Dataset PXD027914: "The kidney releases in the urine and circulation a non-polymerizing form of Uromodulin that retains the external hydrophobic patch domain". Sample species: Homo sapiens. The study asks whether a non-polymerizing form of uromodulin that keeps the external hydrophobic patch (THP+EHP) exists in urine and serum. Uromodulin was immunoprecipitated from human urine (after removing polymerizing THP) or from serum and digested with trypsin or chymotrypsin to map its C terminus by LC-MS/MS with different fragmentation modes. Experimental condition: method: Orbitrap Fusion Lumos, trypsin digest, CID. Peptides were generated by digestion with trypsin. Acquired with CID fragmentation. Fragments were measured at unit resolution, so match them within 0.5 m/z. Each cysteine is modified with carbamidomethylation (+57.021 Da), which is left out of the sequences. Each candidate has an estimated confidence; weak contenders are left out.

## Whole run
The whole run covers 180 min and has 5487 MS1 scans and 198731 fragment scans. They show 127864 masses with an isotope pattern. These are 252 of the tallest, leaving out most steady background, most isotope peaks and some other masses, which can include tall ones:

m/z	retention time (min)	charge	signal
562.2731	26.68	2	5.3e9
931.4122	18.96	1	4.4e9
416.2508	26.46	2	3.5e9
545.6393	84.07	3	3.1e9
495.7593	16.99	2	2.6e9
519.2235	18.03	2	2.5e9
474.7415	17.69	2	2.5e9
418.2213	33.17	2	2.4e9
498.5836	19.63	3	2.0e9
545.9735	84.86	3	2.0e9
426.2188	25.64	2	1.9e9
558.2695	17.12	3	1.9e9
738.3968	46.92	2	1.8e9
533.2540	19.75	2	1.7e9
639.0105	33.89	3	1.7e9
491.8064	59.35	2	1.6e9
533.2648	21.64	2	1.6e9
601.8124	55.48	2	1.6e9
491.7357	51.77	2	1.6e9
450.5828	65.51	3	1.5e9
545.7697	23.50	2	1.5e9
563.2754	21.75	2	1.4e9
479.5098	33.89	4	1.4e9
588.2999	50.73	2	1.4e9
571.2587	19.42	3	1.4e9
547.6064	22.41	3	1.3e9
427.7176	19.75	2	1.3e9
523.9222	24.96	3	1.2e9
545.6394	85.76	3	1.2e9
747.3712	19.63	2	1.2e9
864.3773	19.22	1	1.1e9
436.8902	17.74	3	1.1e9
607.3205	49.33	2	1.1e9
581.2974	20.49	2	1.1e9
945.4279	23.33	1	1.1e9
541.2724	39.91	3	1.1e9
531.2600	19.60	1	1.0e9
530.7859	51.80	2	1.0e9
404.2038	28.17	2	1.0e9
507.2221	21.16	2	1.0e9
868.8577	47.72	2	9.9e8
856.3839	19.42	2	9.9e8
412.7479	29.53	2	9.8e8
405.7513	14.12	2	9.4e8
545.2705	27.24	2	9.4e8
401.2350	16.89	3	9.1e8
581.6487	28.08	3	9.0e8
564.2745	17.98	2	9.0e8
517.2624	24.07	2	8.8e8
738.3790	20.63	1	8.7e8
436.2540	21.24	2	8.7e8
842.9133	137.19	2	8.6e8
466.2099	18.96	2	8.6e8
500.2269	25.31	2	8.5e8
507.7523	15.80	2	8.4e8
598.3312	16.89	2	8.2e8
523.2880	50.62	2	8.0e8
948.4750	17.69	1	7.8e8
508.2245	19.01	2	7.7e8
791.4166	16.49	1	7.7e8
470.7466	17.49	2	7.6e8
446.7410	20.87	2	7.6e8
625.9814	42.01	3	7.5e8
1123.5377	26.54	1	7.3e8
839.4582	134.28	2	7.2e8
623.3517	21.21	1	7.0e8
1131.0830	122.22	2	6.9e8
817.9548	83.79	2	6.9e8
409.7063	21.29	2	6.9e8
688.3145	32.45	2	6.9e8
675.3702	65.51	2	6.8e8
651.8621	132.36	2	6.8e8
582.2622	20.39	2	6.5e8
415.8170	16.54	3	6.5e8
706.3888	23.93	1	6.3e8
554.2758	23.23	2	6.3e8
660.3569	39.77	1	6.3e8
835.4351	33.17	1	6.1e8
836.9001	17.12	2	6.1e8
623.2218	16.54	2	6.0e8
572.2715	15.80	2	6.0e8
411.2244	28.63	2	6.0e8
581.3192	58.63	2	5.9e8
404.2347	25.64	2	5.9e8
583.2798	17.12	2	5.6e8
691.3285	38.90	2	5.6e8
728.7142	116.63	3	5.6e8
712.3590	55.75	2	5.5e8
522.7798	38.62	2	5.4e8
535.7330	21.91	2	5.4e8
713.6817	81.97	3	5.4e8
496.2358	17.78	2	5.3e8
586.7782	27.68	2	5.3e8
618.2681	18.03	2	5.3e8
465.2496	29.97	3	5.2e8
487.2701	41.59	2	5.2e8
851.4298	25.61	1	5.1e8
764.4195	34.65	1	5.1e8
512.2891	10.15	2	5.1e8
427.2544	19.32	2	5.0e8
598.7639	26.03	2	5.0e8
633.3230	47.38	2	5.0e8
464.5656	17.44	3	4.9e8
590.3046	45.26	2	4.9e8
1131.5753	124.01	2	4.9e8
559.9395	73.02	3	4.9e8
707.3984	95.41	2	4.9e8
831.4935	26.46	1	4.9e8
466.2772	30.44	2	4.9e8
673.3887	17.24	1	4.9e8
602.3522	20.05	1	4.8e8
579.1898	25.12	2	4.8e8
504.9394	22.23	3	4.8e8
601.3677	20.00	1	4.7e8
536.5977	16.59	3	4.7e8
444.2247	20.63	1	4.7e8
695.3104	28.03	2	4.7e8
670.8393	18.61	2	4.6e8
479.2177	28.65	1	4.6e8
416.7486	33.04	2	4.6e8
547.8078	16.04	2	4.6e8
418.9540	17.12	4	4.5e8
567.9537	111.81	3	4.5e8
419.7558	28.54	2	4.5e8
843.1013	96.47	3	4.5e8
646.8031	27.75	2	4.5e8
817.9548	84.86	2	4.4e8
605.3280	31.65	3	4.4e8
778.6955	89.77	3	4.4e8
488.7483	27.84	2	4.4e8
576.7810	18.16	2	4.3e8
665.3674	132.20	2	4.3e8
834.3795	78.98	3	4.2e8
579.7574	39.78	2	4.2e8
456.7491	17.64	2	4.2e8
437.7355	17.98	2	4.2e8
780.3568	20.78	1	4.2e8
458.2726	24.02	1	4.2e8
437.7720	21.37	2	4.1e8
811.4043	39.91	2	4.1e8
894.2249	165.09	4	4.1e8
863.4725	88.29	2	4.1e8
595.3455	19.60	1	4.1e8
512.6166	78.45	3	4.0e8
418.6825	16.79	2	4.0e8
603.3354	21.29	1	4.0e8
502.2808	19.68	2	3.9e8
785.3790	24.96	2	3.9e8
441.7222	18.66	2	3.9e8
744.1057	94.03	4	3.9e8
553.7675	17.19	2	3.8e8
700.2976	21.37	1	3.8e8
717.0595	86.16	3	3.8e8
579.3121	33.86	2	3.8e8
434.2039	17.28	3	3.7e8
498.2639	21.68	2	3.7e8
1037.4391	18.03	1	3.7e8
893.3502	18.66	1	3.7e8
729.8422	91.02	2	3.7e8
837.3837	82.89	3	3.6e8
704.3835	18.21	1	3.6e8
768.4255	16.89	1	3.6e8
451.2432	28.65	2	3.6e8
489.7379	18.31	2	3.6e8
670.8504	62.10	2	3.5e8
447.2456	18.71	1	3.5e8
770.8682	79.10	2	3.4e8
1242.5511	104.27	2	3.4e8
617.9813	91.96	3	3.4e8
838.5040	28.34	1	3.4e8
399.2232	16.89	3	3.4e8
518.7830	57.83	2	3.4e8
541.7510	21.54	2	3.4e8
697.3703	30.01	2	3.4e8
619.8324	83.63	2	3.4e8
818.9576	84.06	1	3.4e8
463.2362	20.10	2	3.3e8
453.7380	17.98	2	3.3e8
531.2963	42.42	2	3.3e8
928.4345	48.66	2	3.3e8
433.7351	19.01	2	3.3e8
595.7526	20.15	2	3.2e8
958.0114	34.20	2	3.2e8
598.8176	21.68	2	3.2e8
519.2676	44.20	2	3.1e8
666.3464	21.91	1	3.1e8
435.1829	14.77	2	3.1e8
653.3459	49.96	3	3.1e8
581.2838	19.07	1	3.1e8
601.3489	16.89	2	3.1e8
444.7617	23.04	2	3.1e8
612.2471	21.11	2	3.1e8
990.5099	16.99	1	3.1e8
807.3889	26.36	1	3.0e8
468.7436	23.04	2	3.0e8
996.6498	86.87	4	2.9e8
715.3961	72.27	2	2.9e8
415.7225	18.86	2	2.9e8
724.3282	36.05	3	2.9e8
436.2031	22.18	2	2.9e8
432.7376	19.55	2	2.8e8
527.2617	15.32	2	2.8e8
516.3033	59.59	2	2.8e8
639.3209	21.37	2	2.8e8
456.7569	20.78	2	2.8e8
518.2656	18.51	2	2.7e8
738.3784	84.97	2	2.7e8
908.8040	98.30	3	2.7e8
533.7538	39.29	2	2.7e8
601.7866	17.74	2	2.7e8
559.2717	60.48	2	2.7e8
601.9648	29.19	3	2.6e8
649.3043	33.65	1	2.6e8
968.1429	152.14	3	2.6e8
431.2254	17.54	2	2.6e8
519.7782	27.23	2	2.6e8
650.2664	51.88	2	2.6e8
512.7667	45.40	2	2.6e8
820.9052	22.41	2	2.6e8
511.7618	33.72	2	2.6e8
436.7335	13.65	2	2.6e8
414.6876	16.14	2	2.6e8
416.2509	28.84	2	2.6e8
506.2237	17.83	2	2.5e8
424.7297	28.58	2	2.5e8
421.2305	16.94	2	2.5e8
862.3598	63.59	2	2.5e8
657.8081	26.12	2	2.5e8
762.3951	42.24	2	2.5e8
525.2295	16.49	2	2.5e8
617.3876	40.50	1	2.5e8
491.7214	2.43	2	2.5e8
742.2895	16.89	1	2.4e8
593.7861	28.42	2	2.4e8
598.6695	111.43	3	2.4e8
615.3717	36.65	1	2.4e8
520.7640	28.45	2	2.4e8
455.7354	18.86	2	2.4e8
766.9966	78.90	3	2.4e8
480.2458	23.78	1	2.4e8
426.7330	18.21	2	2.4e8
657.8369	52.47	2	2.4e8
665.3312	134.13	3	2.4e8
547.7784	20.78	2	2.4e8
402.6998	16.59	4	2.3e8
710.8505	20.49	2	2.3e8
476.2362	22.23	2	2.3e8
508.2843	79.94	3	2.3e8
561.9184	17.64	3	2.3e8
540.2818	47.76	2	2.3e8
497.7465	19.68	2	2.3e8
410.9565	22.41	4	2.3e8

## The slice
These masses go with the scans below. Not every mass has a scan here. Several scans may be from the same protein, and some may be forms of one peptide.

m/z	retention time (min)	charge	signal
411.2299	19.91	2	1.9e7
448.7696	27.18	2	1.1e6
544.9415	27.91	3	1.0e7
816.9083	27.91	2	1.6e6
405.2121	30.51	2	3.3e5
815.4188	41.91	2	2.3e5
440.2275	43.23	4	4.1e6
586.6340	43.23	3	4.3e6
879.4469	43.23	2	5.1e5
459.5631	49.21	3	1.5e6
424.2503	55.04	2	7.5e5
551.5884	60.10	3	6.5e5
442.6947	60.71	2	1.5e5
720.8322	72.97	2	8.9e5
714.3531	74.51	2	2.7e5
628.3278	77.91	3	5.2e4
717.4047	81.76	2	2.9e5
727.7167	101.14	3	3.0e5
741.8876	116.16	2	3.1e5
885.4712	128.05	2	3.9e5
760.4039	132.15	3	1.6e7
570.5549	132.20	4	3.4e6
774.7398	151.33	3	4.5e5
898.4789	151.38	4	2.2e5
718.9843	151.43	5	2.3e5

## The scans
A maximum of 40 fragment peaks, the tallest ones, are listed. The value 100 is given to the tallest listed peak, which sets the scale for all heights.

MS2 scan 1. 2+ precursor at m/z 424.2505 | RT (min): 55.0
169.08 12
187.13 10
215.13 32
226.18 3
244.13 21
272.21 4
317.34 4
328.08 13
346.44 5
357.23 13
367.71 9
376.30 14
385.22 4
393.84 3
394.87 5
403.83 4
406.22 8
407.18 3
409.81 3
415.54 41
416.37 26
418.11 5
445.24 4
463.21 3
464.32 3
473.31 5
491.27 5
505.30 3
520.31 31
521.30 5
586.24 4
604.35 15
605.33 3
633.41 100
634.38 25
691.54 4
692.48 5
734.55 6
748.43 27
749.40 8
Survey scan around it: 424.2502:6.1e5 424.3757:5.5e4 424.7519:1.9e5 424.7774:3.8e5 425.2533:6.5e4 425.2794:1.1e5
Fragment matches: 244.13 (y_2 +PK) | 357.23 (y_3 +I) | 520.31 (y_4 +Y) | 633.41 (y_5 +L) | 317.34 (y_5^2) | 748.43 (y_6 +D) | 215.13 (b_2 +VD) | 328.08 (b_3 +L) | 491.27 (b_4 +Y) | 604.35 (b_5 +I) | 226.18 (y_2-H2O) | 473.31 (b_4-H2O) | 586.24 (b_5-H2O) | 187.13 (a_2) | 415.54 (precursor-H2O^2) | 521.30 (y_4 iso1) | 605.33 (b_5 iso1) | 634.38 (y_5 iso1) | 749.40 (y_6 iso1)
Hits:
#1 VDLYIPK, 0.99
From: Corticosteroid-binding globulin (SERPINA6, P08185)

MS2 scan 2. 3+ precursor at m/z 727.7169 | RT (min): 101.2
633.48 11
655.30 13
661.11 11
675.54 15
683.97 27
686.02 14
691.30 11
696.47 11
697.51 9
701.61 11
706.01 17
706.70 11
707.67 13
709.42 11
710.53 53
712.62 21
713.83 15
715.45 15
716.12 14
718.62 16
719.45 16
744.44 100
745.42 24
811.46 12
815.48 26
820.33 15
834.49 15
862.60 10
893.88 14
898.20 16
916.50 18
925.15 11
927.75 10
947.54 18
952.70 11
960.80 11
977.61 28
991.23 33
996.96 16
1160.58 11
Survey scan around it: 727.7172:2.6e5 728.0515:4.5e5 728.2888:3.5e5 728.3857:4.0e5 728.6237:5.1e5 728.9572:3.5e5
Fragment matches: 744.44 (y_6) | 815.48 (y_7 +A) | 916.50 (y_8 +T) | 1160.58 (y_10 +N[Deamidated]E) | 686.02 (y_12^2 +PL) | 862.60 (y_15^2 +KPQ) | 898.20 (y_16^2 +A) | 991.23 (y_17^2 +W) | 633.48 (b_11^2) | 683.97 (b_12^2 +T) | 925.15 (b_17^2) | 710.53 (b_13-H2O^2) | 811.46 (b_7 or b_15^2) | 745.42 (y_6 iso1)
Hits:
#1 LSWAKPQPLN[Deamidated]ETAPSNLWK, 0.95
From: Membrane-bound transcription factor site-1 protease (MBTPS1, Q14703)

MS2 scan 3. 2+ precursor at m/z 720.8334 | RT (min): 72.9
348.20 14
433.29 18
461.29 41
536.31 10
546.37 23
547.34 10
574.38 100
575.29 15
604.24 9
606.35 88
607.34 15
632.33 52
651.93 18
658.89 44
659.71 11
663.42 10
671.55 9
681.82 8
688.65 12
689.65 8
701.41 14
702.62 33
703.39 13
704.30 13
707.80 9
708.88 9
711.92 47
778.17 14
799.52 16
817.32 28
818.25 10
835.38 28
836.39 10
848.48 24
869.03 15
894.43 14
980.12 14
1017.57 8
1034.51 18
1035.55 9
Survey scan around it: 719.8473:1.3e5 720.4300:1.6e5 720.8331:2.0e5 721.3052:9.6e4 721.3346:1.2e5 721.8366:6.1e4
Fragment matches: 606.35 (y_6) | 848.48 (y_8 +EL) | 1034.51 (y_9 +W) | 835.38 (b_7) | 1017.57 (y_9-NH3) | 817.32 (b_7-H2O) | 711.92 (precursor-H2O^2) | 607.34 (y_6 iso1) | 818.25 (b_7-H2O iso1) | 836.39 (b_7 iso1) | 1035.55 (y_9 iso1)
Hits:
#1 GM[Oxidation]TTWELPGGYGR, 0.90
From: Membrane-bound transcription factor site-1 protease (MBTPS1, Q14703)

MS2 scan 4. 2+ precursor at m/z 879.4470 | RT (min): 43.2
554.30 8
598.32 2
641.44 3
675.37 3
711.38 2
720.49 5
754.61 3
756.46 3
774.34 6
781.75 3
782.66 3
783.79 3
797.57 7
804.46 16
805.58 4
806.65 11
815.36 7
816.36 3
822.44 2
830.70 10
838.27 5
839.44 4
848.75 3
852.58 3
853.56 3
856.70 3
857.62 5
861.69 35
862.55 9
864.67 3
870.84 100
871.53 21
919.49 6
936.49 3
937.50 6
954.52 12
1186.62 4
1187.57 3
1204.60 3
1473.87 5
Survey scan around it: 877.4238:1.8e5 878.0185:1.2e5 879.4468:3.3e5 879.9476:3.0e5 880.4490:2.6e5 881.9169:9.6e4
Fragment matches: 554.30 (y_4) | 641.44 (y_5 +S) | 804.46 (y_6 +Y) | 919.49 (y_7 +D) | 1473.87 (y_12) | 598.32 (b_5) | 711.38 (b_6 +I) | 954.52 (b_8 +KD) | 1204.60 (b_10 +YS) | 822.44 (b_7-NH3) | 936.49 (b_8-H2O) | 937.50 (b_8-NH3) | 1186.62 (b_10-H2O) | 806.65 (b_13^2 or y_13-H2O^2) | 870.84 (precursor-H2O^2) | 805.58 (y_6 iso1)
Hits:
#1 QRPSEIKDYSPYFK, 0.99
From: Keratin, type I cytoskeletal 16 (KRT16, P08779) (or a close relative), a common contaminant

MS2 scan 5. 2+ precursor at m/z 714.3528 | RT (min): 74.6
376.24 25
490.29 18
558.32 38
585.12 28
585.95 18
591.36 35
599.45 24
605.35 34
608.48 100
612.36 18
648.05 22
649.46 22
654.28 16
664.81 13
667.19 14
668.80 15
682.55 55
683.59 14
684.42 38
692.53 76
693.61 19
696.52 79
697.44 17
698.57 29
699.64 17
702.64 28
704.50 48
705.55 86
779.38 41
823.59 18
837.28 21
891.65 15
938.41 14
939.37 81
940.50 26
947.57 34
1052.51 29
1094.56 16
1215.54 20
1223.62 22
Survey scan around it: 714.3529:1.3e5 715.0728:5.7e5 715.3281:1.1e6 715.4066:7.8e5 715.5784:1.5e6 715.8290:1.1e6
Fragment matches: 605.35 (y_5) | 692.53 (y_6 +S) | 779.38 (y_7 +S) | 939.37 (y_8 +C) | 1052.51 (y_9 +I) | 1215.54 (y_10 +Y) | 608.48 (y_10^2) | 664.81 (y_11^2 +I) | 376.24 (b_3 +VIY) | 649.46 (b_5 +IC) | 490.29 (y_4-H2O) | 599.45 (y_10-H2O^2) | 705.55 (precursor-H2O^2) | 693.61 (y_6 iso1) | 940.50 (y_8 iso1)
Hits:
#1 VIYICSSPDAFR, 0.98
From: Atrial natriuretic peptide receptor 1 (NPR1, P16066)

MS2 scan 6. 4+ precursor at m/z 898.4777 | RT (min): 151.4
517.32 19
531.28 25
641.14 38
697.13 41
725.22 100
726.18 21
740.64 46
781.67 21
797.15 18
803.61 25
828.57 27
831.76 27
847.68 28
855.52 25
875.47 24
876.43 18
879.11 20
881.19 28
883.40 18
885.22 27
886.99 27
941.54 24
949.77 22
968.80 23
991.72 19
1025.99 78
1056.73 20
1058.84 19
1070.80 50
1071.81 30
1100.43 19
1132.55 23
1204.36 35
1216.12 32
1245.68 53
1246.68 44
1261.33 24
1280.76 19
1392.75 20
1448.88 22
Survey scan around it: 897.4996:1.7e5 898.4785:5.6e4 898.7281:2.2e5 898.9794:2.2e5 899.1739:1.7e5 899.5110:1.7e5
Fragment matches: 875.47 (y_6) | 1392.75 (y_11) | 697.13 (y_11^2) | 740.64 (y_12^2 +S) | 847.68 (y_14^2 +TI) | 968.80 (y_16^2 +LE) | 1070.80 (y_18^2 +GF) | 1204.36 (y_21^2 +PAV) | 1025.99 (y_27^3) | 1058.84 (y_28^3 +V) | 517.32 (b_5) | 941.54 (b_9) | 885.22 (b_17^2) | 949.77 (b_18^2 +E) | 1056.73 (b_20^2 +TI) | 1100.43 (b_21^2 +S) | 797.15 (y_13^2 or y_21-H2O^3) | 828.57 (b_16^2 or b_8)
Hits:
#1 SSKDVPLTIKDPAVGFLETISPGYSIHTYLWR, 0.90
From: Lysosomal acid glucosylceramidase (GBA1, P04062)

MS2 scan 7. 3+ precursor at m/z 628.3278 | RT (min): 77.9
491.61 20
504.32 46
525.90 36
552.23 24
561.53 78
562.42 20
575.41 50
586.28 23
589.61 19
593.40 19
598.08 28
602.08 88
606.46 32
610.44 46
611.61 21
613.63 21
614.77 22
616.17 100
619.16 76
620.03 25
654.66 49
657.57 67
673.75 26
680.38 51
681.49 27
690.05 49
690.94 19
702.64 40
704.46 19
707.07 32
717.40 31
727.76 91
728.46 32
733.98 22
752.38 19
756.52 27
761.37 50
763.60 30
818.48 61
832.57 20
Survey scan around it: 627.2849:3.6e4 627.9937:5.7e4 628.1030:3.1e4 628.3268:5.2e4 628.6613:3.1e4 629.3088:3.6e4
Fragment matches: -
Hits: unidentified

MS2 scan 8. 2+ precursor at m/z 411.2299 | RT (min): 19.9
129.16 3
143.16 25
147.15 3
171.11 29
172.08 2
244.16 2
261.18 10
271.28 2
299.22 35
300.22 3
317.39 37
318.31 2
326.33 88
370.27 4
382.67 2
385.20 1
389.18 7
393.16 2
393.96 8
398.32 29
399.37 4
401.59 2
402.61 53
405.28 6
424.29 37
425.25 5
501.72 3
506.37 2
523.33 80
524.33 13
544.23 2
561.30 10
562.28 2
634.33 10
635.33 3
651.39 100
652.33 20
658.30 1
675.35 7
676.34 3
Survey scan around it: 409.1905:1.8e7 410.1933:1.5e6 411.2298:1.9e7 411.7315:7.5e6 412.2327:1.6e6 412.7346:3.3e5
Fragment matches: 147.15 (y_1 +K) | 261.18 (y_2 +N) | 424.29 (y_3 +Y) | 523.33 (y_4 +V) | 651.39 (y_5 +Q) | 326.33 (y_5^2) | 171.11 (b_2 +GL) | 299.22 (b_3 +Q) | 398.32 (b_4 +V) | 561.30 (b_5 +Y) | 675.35 (b_6 +N) | 129.16 (y_1-H2O) | 244.16 (y_2-NH3) | 634.33 (y_5-NH3) | 544.23 (b_5-NH3) | 143.16 (a_2) | 370.27 (a_4) | 402.61 (precursor-H2O^2) | 399.37 (b_4 iso1) | 425.25 (y_3 iso1) | 524.33 (y_4 iso1) | 562.28 (b_5 iso1) | 635.33 (y_5-NH3 iso1) | 652.33 (y_5 iso1) | 676.34 (b_6 iso1)
Hits:
#1 GLQVYNK, 0.99
From: CD59 glycoprotein (CD59, P13987)

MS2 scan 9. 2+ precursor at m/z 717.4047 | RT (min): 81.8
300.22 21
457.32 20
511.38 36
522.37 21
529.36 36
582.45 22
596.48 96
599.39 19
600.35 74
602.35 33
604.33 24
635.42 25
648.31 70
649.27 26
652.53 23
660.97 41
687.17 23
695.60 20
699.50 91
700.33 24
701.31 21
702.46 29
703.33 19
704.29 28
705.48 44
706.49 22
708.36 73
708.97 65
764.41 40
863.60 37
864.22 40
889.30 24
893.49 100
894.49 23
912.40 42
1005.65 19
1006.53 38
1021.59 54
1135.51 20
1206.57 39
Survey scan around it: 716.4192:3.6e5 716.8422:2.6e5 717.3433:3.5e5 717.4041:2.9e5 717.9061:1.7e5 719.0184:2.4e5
Fragment matches: 522.37 (y_4) | 635.42 (y_5 +L) | 764.41 (y_6 +E) | 893.49 (y_7 +E) | 1021.59 (y_8 +K) | 511.38 (y_8^2) | 596.48 (y_10^2 +GL) | 660.97 (y_11^2 +E) | 300.22 (b_3 +IEG) | 912.40 (b_8) | 708.36 (precursor-H2O^2)
Hits:
#1 IEGLKEELAYLR, 0.99
From: Keratin, type I cytoskeletal 16 (KRT16, P08779) (or a close relative), a common contaminant

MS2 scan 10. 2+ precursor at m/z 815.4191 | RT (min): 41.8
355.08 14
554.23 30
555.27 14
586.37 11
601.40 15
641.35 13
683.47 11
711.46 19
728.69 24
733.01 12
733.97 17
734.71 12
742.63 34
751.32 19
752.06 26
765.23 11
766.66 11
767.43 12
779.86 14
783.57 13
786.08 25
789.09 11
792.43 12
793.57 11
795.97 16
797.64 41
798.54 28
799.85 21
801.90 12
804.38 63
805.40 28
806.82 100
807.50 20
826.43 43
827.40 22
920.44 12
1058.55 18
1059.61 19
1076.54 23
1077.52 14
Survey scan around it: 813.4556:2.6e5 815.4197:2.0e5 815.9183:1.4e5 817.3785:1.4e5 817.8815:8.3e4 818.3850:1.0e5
Relative to scan 4, this peptide measures about 128.06 Da lighter. The peaks in common include that scan's y_4, y_5 and y_6. Moved by the same mass: scan 4's b_8 to 826.43 (b_7 here), b_10 to 1076.54 (b_9 here).
Fragment matches: 554.23 (y_4) | 641.35 (y_5 +S) | 804.38 (y_6 +Y) | 711.46 (b_6) | 826.43 (b_7 +D) | 1076.54 (b_9 +YS) | 742.63 (b_12^2 +PYF) | 1058.55 (b_9-H2O) | 806.82 (precursor-H2O^2) | 805.40 (y_6 iso1) | 827.40 (b_7 iso1) | 1077.52 (b_9 iso1)
Hits:
#1 RPSEIKDYSPYFK, 0.70
From: Keratin, type I cytoskeletal 16 (KRT16, P08779) (or a close relative), a common contaminant, if the peptide is right

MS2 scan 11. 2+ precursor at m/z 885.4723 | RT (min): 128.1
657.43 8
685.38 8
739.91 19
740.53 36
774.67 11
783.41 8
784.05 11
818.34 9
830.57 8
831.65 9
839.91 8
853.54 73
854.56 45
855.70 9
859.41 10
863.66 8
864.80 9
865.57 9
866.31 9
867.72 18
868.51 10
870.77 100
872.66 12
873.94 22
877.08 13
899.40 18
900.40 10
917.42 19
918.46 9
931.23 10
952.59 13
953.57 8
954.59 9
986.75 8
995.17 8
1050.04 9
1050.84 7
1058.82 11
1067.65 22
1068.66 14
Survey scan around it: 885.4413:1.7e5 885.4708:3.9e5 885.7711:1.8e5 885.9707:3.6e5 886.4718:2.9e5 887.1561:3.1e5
Fragment matches: 657.43 (y_6) | 853.54 (y_8 +PV) | 952.59 (y_9 +V) | 1067.65 (y_10 +D) | 783.41 (y_15^2) | 818.34 (b_8) | 917.42 (b_9 +V) | 685.38 (b_7-H2O) | 899.40 (b_9-H2O) | 854.56 (y_8 iso1) | 900.40 (b_9-H2O iso1) | 918.46 (b_9 iso1) | 953.57 (y_9 iso1) | 1068.66 (y_10 iso1)
Hits:
#1 FGSPAGWDVPVGALIQR, 0.90
From: Melanotransferrin (MELTF, P08582)

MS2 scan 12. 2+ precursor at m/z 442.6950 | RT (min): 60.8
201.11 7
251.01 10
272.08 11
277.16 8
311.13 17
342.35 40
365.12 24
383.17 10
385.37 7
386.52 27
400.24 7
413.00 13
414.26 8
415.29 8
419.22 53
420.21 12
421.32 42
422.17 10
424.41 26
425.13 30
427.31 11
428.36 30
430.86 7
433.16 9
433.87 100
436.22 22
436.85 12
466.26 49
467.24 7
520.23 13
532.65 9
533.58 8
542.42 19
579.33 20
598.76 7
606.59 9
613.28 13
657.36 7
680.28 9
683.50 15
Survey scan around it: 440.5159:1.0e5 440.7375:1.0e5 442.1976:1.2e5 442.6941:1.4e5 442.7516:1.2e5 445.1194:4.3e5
Fragment matches: 365.12 (y_3 +CSV) | 466.26 (y_4 +T) | 613.28 (y_5 +F) | 272.08 (b_3 +GDV) | 419.22 (b_4 +F) | 520.23 (b_5 +T) | 680.28 (b_6 +C) | 433.87 (precursor-H2O^2) | 420.21 (b_4 iso1) | 467.24 (y_4 iso1)
Hits:
#1 GDVFTCSV, 0.95

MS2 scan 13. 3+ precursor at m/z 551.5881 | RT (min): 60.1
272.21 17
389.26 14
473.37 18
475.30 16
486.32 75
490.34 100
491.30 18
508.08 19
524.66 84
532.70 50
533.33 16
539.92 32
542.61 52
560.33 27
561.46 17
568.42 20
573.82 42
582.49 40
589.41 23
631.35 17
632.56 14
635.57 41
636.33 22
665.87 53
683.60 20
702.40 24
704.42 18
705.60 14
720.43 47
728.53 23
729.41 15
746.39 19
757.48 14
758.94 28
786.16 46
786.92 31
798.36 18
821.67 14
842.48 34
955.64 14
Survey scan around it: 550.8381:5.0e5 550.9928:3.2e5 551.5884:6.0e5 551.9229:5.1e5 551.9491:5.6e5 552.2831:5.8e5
Fragment matches: 389.26 (y_3 +TRL) | 490.34 (y_4 +T) | 589.41 (y_5 +V) | 704.42 (y_6 +D) | 475.30 (b_7^2) | 532.70 (b_8^2 +D) | 582.49 (b_9^2 +V) | 683.60 (b_11^2 +TT) | 508.08 (b_12^3 +R) | 473.37 (y_4-NH3) | 491.30 (y_4 iso1)
Hits:
#1 FEHCNFNDVTTRL, 0.99
From: CD59 glycoprotein (CD59, P13987)

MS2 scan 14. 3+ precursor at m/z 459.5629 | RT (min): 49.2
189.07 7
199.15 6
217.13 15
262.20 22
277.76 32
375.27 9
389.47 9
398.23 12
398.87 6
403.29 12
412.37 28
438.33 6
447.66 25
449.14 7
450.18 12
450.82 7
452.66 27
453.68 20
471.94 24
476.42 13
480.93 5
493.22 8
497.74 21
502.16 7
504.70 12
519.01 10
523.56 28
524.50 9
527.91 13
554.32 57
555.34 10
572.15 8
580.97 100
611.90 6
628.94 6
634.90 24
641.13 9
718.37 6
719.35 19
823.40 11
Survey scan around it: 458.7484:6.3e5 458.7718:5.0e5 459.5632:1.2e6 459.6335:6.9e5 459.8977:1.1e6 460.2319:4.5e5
Against scan 4, the neutral mass is about 381.21 Da lighter. Recurring here: that scan's y_4. Shifted by that mass: that scan's b_5 to 217.13 (b_2 here), b_10 to 823.40 (b_7 here).
Fragment matches: 554.32 (y_4) | 277.76 (y_4^2) | 580.97 (y_9^2) | 217.13 (b_2 +SE) | 823.40 (b_7) | 412.37 (b_7^2) | 199.15 (b_2-H2O) | 718.37 (b_6-H2O) | 189.07 (a_2) | 555.34 (y_4 iso1)
Hits:
#1 SEIKDYSPYFK, 0.80
From: Keratin, type I cytoskeletal 16 (KRT16, P08779) (or a close relative), a common contaminant, if the peptide is right

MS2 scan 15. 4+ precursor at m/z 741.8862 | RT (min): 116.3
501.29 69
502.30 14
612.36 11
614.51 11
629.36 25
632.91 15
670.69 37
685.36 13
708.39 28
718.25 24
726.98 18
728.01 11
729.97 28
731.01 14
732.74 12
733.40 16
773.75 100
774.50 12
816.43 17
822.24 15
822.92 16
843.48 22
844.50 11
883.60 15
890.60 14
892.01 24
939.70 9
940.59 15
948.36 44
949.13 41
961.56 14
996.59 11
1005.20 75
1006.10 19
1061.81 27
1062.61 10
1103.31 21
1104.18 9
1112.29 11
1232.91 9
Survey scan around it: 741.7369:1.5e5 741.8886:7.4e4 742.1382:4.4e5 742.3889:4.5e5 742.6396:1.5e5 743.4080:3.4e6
Fragment matches: 501.29 (y_4) | 629.36 (y_5 +Q) | 843.48 (y_7 +TL) | 892.01 (b_17^2) | 948.36 (b_18^2 +L) | 632.91 (b_18^3) | 1005.20 (b_19^2 +L) | 670.69 (b_19^3) | 1061.81 (b_20^2 +L) | 708.39 (b_20^3) | 1112.29 (b_21^2 +T) | 1232.91 (b_23^2 +LQ) | 612.36 (y_5-NH3) | 1103.31 (b_21-H2O^2) | 502.30 (y_4 iso1) | 844.50 (y_7 iso1)
Hits:
#1 RMELSMGPIQAN[Deamidated]HTGTGLLLTLQPEQK, 0.50
#2 RMELSMGPIQ[Deamidated]ANHTGTGLLLTLQPEQK, 0.25
#3 R[Deamidated]MELSMGPIQANHTGTGLLLTLQPEQK, 0.05
The fragments leave the site open.
From: Lysosomal acid glucosylceramidase (GBA1, P04062), if the peptide is right

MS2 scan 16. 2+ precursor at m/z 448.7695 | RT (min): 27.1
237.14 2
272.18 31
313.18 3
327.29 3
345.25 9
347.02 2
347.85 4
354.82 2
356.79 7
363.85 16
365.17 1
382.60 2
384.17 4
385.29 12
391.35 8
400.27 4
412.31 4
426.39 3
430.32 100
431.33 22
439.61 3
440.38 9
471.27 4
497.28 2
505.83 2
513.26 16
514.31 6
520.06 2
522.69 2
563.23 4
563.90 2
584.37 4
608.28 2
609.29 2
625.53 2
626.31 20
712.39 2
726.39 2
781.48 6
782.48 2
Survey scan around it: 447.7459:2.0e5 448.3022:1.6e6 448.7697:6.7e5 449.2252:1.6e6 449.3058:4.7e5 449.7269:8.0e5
Fragment matches: 272.18 (y_2 +RP) | 400.27 (y_3 +Q) | 471.27 (y_4 +A) | 584.37 (y_5 +L) | 356.79 (y_6^2 +Q) | 313.18 (b_3 +ALQ) | 426.39 (b_4 +L) | 497.28 (b_5 +A) | 781.48 (b_7 +QR) | 782.48 (b_7 iso1)
Hits:
#1 ALQLAQRP, 0.99
From: Lysosomal acid glucosylceramidase (GBA1, P04062)

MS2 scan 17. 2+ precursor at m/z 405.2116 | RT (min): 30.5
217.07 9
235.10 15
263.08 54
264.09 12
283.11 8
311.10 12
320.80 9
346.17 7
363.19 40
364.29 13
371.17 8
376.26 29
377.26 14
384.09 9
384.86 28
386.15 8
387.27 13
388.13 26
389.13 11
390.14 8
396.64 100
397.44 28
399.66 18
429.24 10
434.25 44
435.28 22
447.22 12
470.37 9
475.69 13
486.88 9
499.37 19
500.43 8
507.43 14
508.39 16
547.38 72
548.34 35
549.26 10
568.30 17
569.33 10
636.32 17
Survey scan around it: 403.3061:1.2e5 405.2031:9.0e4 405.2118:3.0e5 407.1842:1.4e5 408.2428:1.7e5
Fragment matches: 363.19 (y_3 +STR) | 434.25 (y_4 +A) | 547.38 (y_5 +L) | 263.08 (b_2 +FD) | 376.26 (b_3 +L) | 447.22 (b_4 +A) | 346.17 (y_3-NH3) | 429.24 (b_4-H2O) | 235.10 (a_2) | 396.64 (precursor-H2O^2) | 364.29 (y_3 iso1)
Hits:
#1 FDLASTR, 0.85
From: Corticosteroid-binding globulin (SERPINA6, P08185)

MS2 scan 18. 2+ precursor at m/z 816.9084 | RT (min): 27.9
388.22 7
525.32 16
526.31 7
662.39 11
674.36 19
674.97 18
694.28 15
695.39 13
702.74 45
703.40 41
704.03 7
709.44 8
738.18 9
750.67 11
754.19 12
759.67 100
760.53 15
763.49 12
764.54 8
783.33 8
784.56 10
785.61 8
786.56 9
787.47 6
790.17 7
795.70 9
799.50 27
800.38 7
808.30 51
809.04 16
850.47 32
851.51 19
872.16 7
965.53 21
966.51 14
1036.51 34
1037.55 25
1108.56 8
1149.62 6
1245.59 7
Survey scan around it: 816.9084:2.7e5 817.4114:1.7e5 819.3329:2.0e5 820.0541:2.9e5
Fragment matches: 388.22 (y_3 +NVR) | 525.32 (y_4 +H) | 662.39 (y_5 +H) | 763.49 (y_6 +T) | 850.47 (y_7 +S) | 965.53 (y_8 +N[Deamidated]) | 1036.51 (y_9 +A) | 1149.62 (y_10 +L) | 674.36 (y_12^2 +PT) | 702.74 (y_13^2 +G) | 759.67 (y_14^2 +L) | 783.33 (b_8) | 1108.56 (b_11 +STH) | 1245.59 (b_12 +H) | 750.67 (y_14-H2O^2) | 808.30 (precursor-H2O^2) | 526.31 (y_4 iso1) | 764.54 (y_6 iso1) | 851.51 (y_7 iso1) | 966.51 (y_8 iso1) | 1037.55 (y_9 iso1)
Hits:
#1 DLGPTLAN[Deamidated]STHHNVR, 0.98
From: Lysosomal acid glucosylceramidase (GBA1, P04062)

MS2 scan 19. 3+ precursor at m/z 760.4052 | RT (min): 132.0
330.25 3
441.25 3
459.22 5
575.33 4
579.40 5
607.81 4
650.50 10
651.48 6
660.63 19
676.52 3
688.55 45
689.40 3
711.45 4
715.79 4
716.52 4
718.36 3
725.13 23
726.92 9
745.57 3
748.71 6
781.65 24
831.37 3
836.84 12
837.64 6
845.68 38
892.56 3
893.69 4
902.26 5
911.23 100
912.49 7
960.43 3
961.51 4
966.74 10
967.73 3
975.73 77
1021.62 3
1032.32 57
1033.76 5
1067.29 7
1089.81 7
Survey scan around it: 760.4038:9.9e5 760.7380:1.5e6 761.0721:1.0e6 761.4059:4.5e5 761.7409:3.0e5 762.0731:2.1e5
Fragment matches: 579.40 (y_4) | 650.50 (y_5 +A) | 892.56 (y_7 +EL) | 1021.62 (y_8 +E) | 575.33 (y_9^2 +K) | 660.63 (y_11^2 +GL) | 725.13 (y_12^2 +E) | 781.65 (y_13^2 +I) | 845.68 (y_14^2 +Q) | 911.23 (y_15^2 +M) | 975.73 (y_16^2 +E) | 1032.32 (y_17^2 +L) | 688.55 (y_17^3) | 1089.81 (y_18^2 +D) | 726.92 (y_18^3) | 330.25 (b_3 +TDL) | 459.22 (b_4 +E) | 718.36 (b_6 +MQ) | 831.37 (b_7 +I) | 960.43 (b_8 +E) | 1067.29 (b_18^2) | 745.57 (y_6-H2O) | 966.74 (y_16-H2O^2) | 441.25 (b_4-H2O) | 836.84 (y_14-H2O^2 or y_14-NH3^2)
Hits:
#1 TDLEMQIEGLKEELAYLRK, 0.99
From: Keratin, type I cytoskeletal 16 (KRT16, P08779) (or a close relative), a common contaminant

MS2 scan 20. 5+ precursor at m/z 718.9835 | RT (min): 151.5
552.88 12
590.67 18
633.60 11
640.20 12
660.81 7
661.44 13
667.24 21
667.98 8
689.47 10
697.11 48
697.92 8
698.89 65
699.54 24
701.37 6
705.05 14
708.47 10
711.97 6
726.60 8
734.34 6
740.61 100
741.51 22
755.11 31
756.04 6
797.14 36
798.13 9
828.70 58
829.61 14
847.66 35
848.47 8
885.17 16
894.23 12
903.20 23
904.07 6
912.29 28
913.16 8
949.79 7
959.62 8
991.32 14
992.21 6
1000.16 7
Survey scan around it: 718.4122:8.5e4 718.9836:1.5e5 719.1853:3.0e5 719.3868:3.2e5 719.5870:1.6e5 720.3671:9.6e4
Same neutral mass as scan 6, in a different charge state and at about the same time. The peaks in common include scan 6's b_17^2, y_11^2, y_12^2 and y_14^2.
Fragment matches: 697.11 (y_11^2) | 740.61 (y_12^2 +S) | 797.14 (y_13^2 +I) | 847.66 (y_14^2 +T) | 726.60 (b_14^2) | 755.11 (b_15^2 +G) | 828.70 (b_16^2 +F) | 552.88 (b_16^3) | 885.17 (b_17^2 +L) | 590.67 (b_17^3) | 633.60 (b_18^3 +E) | 1000.16 (b_19^2 +T) | 667.24 (b_19^3) | 705.05 (b_20^3 +I) | 959.62 (y_16-H2O^2)
Hits:
#1 SSKDVPLTIKDPAVGFLETISPGYSIHTYLWR, 0.90
From: Lysosomal acid glucosylceramidase (GBA1, P04062)

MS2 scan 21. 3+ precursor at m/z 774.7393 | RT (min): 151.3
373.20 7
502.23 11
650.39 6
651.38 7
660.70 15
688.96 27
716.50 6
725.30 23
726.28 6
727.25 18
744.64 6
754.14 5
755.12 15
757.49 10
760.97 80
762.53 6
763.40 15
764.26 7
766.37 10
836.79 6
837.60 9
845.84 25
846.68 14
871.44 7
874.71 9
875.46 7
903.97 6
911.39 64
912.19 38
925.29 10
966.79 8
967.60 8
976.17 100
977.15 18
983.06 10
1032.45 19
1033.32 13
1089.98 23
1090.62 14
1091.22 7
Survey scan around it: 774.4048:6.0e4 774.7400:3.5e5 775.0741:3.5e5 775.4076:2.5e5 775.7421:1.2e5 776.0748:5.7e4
Compared with scan 19, this peptide measures about 43.00 Da heavier. Shared peaks include scan 19's y_5, y_11^2, y_12^2, y_14^2, y_15^2 and y_18^2. Moved by the same mass: that scan's b_3 to 373.20, b_4 to 502.23.
Fragment matches: 650.39 (y_5) | 763.40 (y_6 +L) | 660.70 (y_11^2) | 725.30 (y_12^2 +E) | 845.84 (y_14^2 +QI) | 911.39 (y_15^2 +M) | 1089.98 (y_18^2 +DLE) | 373.20 (b_3 +[Carbamyl]-TDL) | 502.23 (b_4 +E) | 875.46 (y_7-NH3) | 1032.45 (y_17^2 or a_9) | 764.26 (y_6 iso1)
Hits:
#1 [Carbamyl]-TDLEMQIEGLKEELAYLRK, 0.85
From: Keratin, type I cytoskeletal 16 (KRT16, P08779) (or a close relative), a common contaminant

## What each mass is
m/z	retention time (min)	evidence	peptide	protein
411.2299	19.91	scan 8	GLQVYNK	CD59
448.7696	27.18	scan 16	ALQLAQRP	GBA1
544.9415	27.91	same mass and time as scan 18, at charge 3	DLGPTLAN[Deamidated]STHHNVR	GBA1
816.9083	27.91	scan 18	DLGPTLAN[Deamidated]STHHNVR	GBA1
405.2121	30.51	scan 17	FDLASTR	SERPINA6
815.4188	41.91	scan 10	RPSEIKDYSPYFK (uncertain)	KRT16 (or a close relative), a contaminant, if the peptide is right
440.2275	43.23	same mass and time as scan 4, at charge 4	QRPSEIKDYSPYFK	KRT16 (or a close relative), a contaminant
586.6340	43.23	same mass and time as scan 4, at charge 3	QRPSEIKDYSPYFK	KRT16 (or a close relative), a contaminant
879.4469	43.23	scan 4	QRPSEIKDYSPYFK	KRT16 (or a close relative), a contaminant
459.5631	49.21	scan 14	SEIKDYSPYFK (uncertain)	KRT16 (or a close relative), a contaminant, if the peptide is right
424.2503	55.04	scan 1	VDLYIPK	SERPINA6
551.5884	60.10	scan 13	FEHCNFNDVTTRL	CD59
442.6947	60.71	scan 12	GDVFTCSV	-
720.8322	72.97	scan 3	GM[Oxidation]TTWELPGGYGR	MBTPS1
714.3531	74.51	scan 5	VIYICSSPDAFR	NPR1
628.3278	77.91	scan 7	unassigned	-
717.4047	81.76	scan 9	IEGLKEELAYLR	KRT16 (or a close relative), a contaminant
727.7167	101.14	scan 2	LSWAKPQPLN[Deamidated]ETAPSNLWK	MBTPS1
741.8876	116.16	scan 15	RMELSMGPIQAN[Deamidated]HTGTGLLLTLQPEQK (only a guess)	GBA1, if the peptide is right
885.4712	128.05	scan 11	FGSPAGWDVPVGALIQR	MELTF
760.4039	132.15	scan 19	TDLEMQIEGLKEELAYLRK	KRT16 (or a close relative), a contaminant
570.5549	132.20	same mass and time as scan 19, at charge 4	TDLEMQIEGLKEELAYLRK	KRT16 (or a close relative), a contaminant
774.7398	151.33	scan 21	[Carbamyl]-TDLEMQIEGLKEELAYLRK	KRT16 (or a close relative), a contaminant
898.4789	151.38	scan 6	SSKDVPLTIKDPAVGFLETISPGYSIHTYLWR	GBA1
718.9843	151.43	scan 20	SSKDVPLTIKDPAVGFLETISPGYSIHTYLWR	GBA1

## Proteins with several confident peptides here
- Scans 1 and 17: 2 peptides of Corticosteroid-binding globulin (SERPINA6, P08185). These scans cover residues 211-217 and 297-303 of its 405 residues.
- Scans 2 and 3: 2 peptides of Membrane-bound transcription factor site-1 protease (MBTPS1, Q14703). These scans cover residues 374-386 and 930-948 of its 1052 residues.
- Scans 4, 9, 19 and 21: 3 peptides of Keratin, type I cytoskeletal 16 (KRT16, P08779), a common contaminant. These scans cover residues 156-169 and 235-253 of its 473 residues. Scans 10 and 14 may belong here too.
- Scans 6, 16, 18 and 20: 3 peptides of Lysosomal acid glucosylceramidase (GBA1, P04062). These scans cover residues 203-210, 302-316 and 503-534 of its 536 residues. Scan 15 may belong here too.
- Scans 8 and 13: 2 peptides of CD59 glycoprotein (CD59, P13987). These scans cover residues 57-63 and 67-79 of its 128 residues.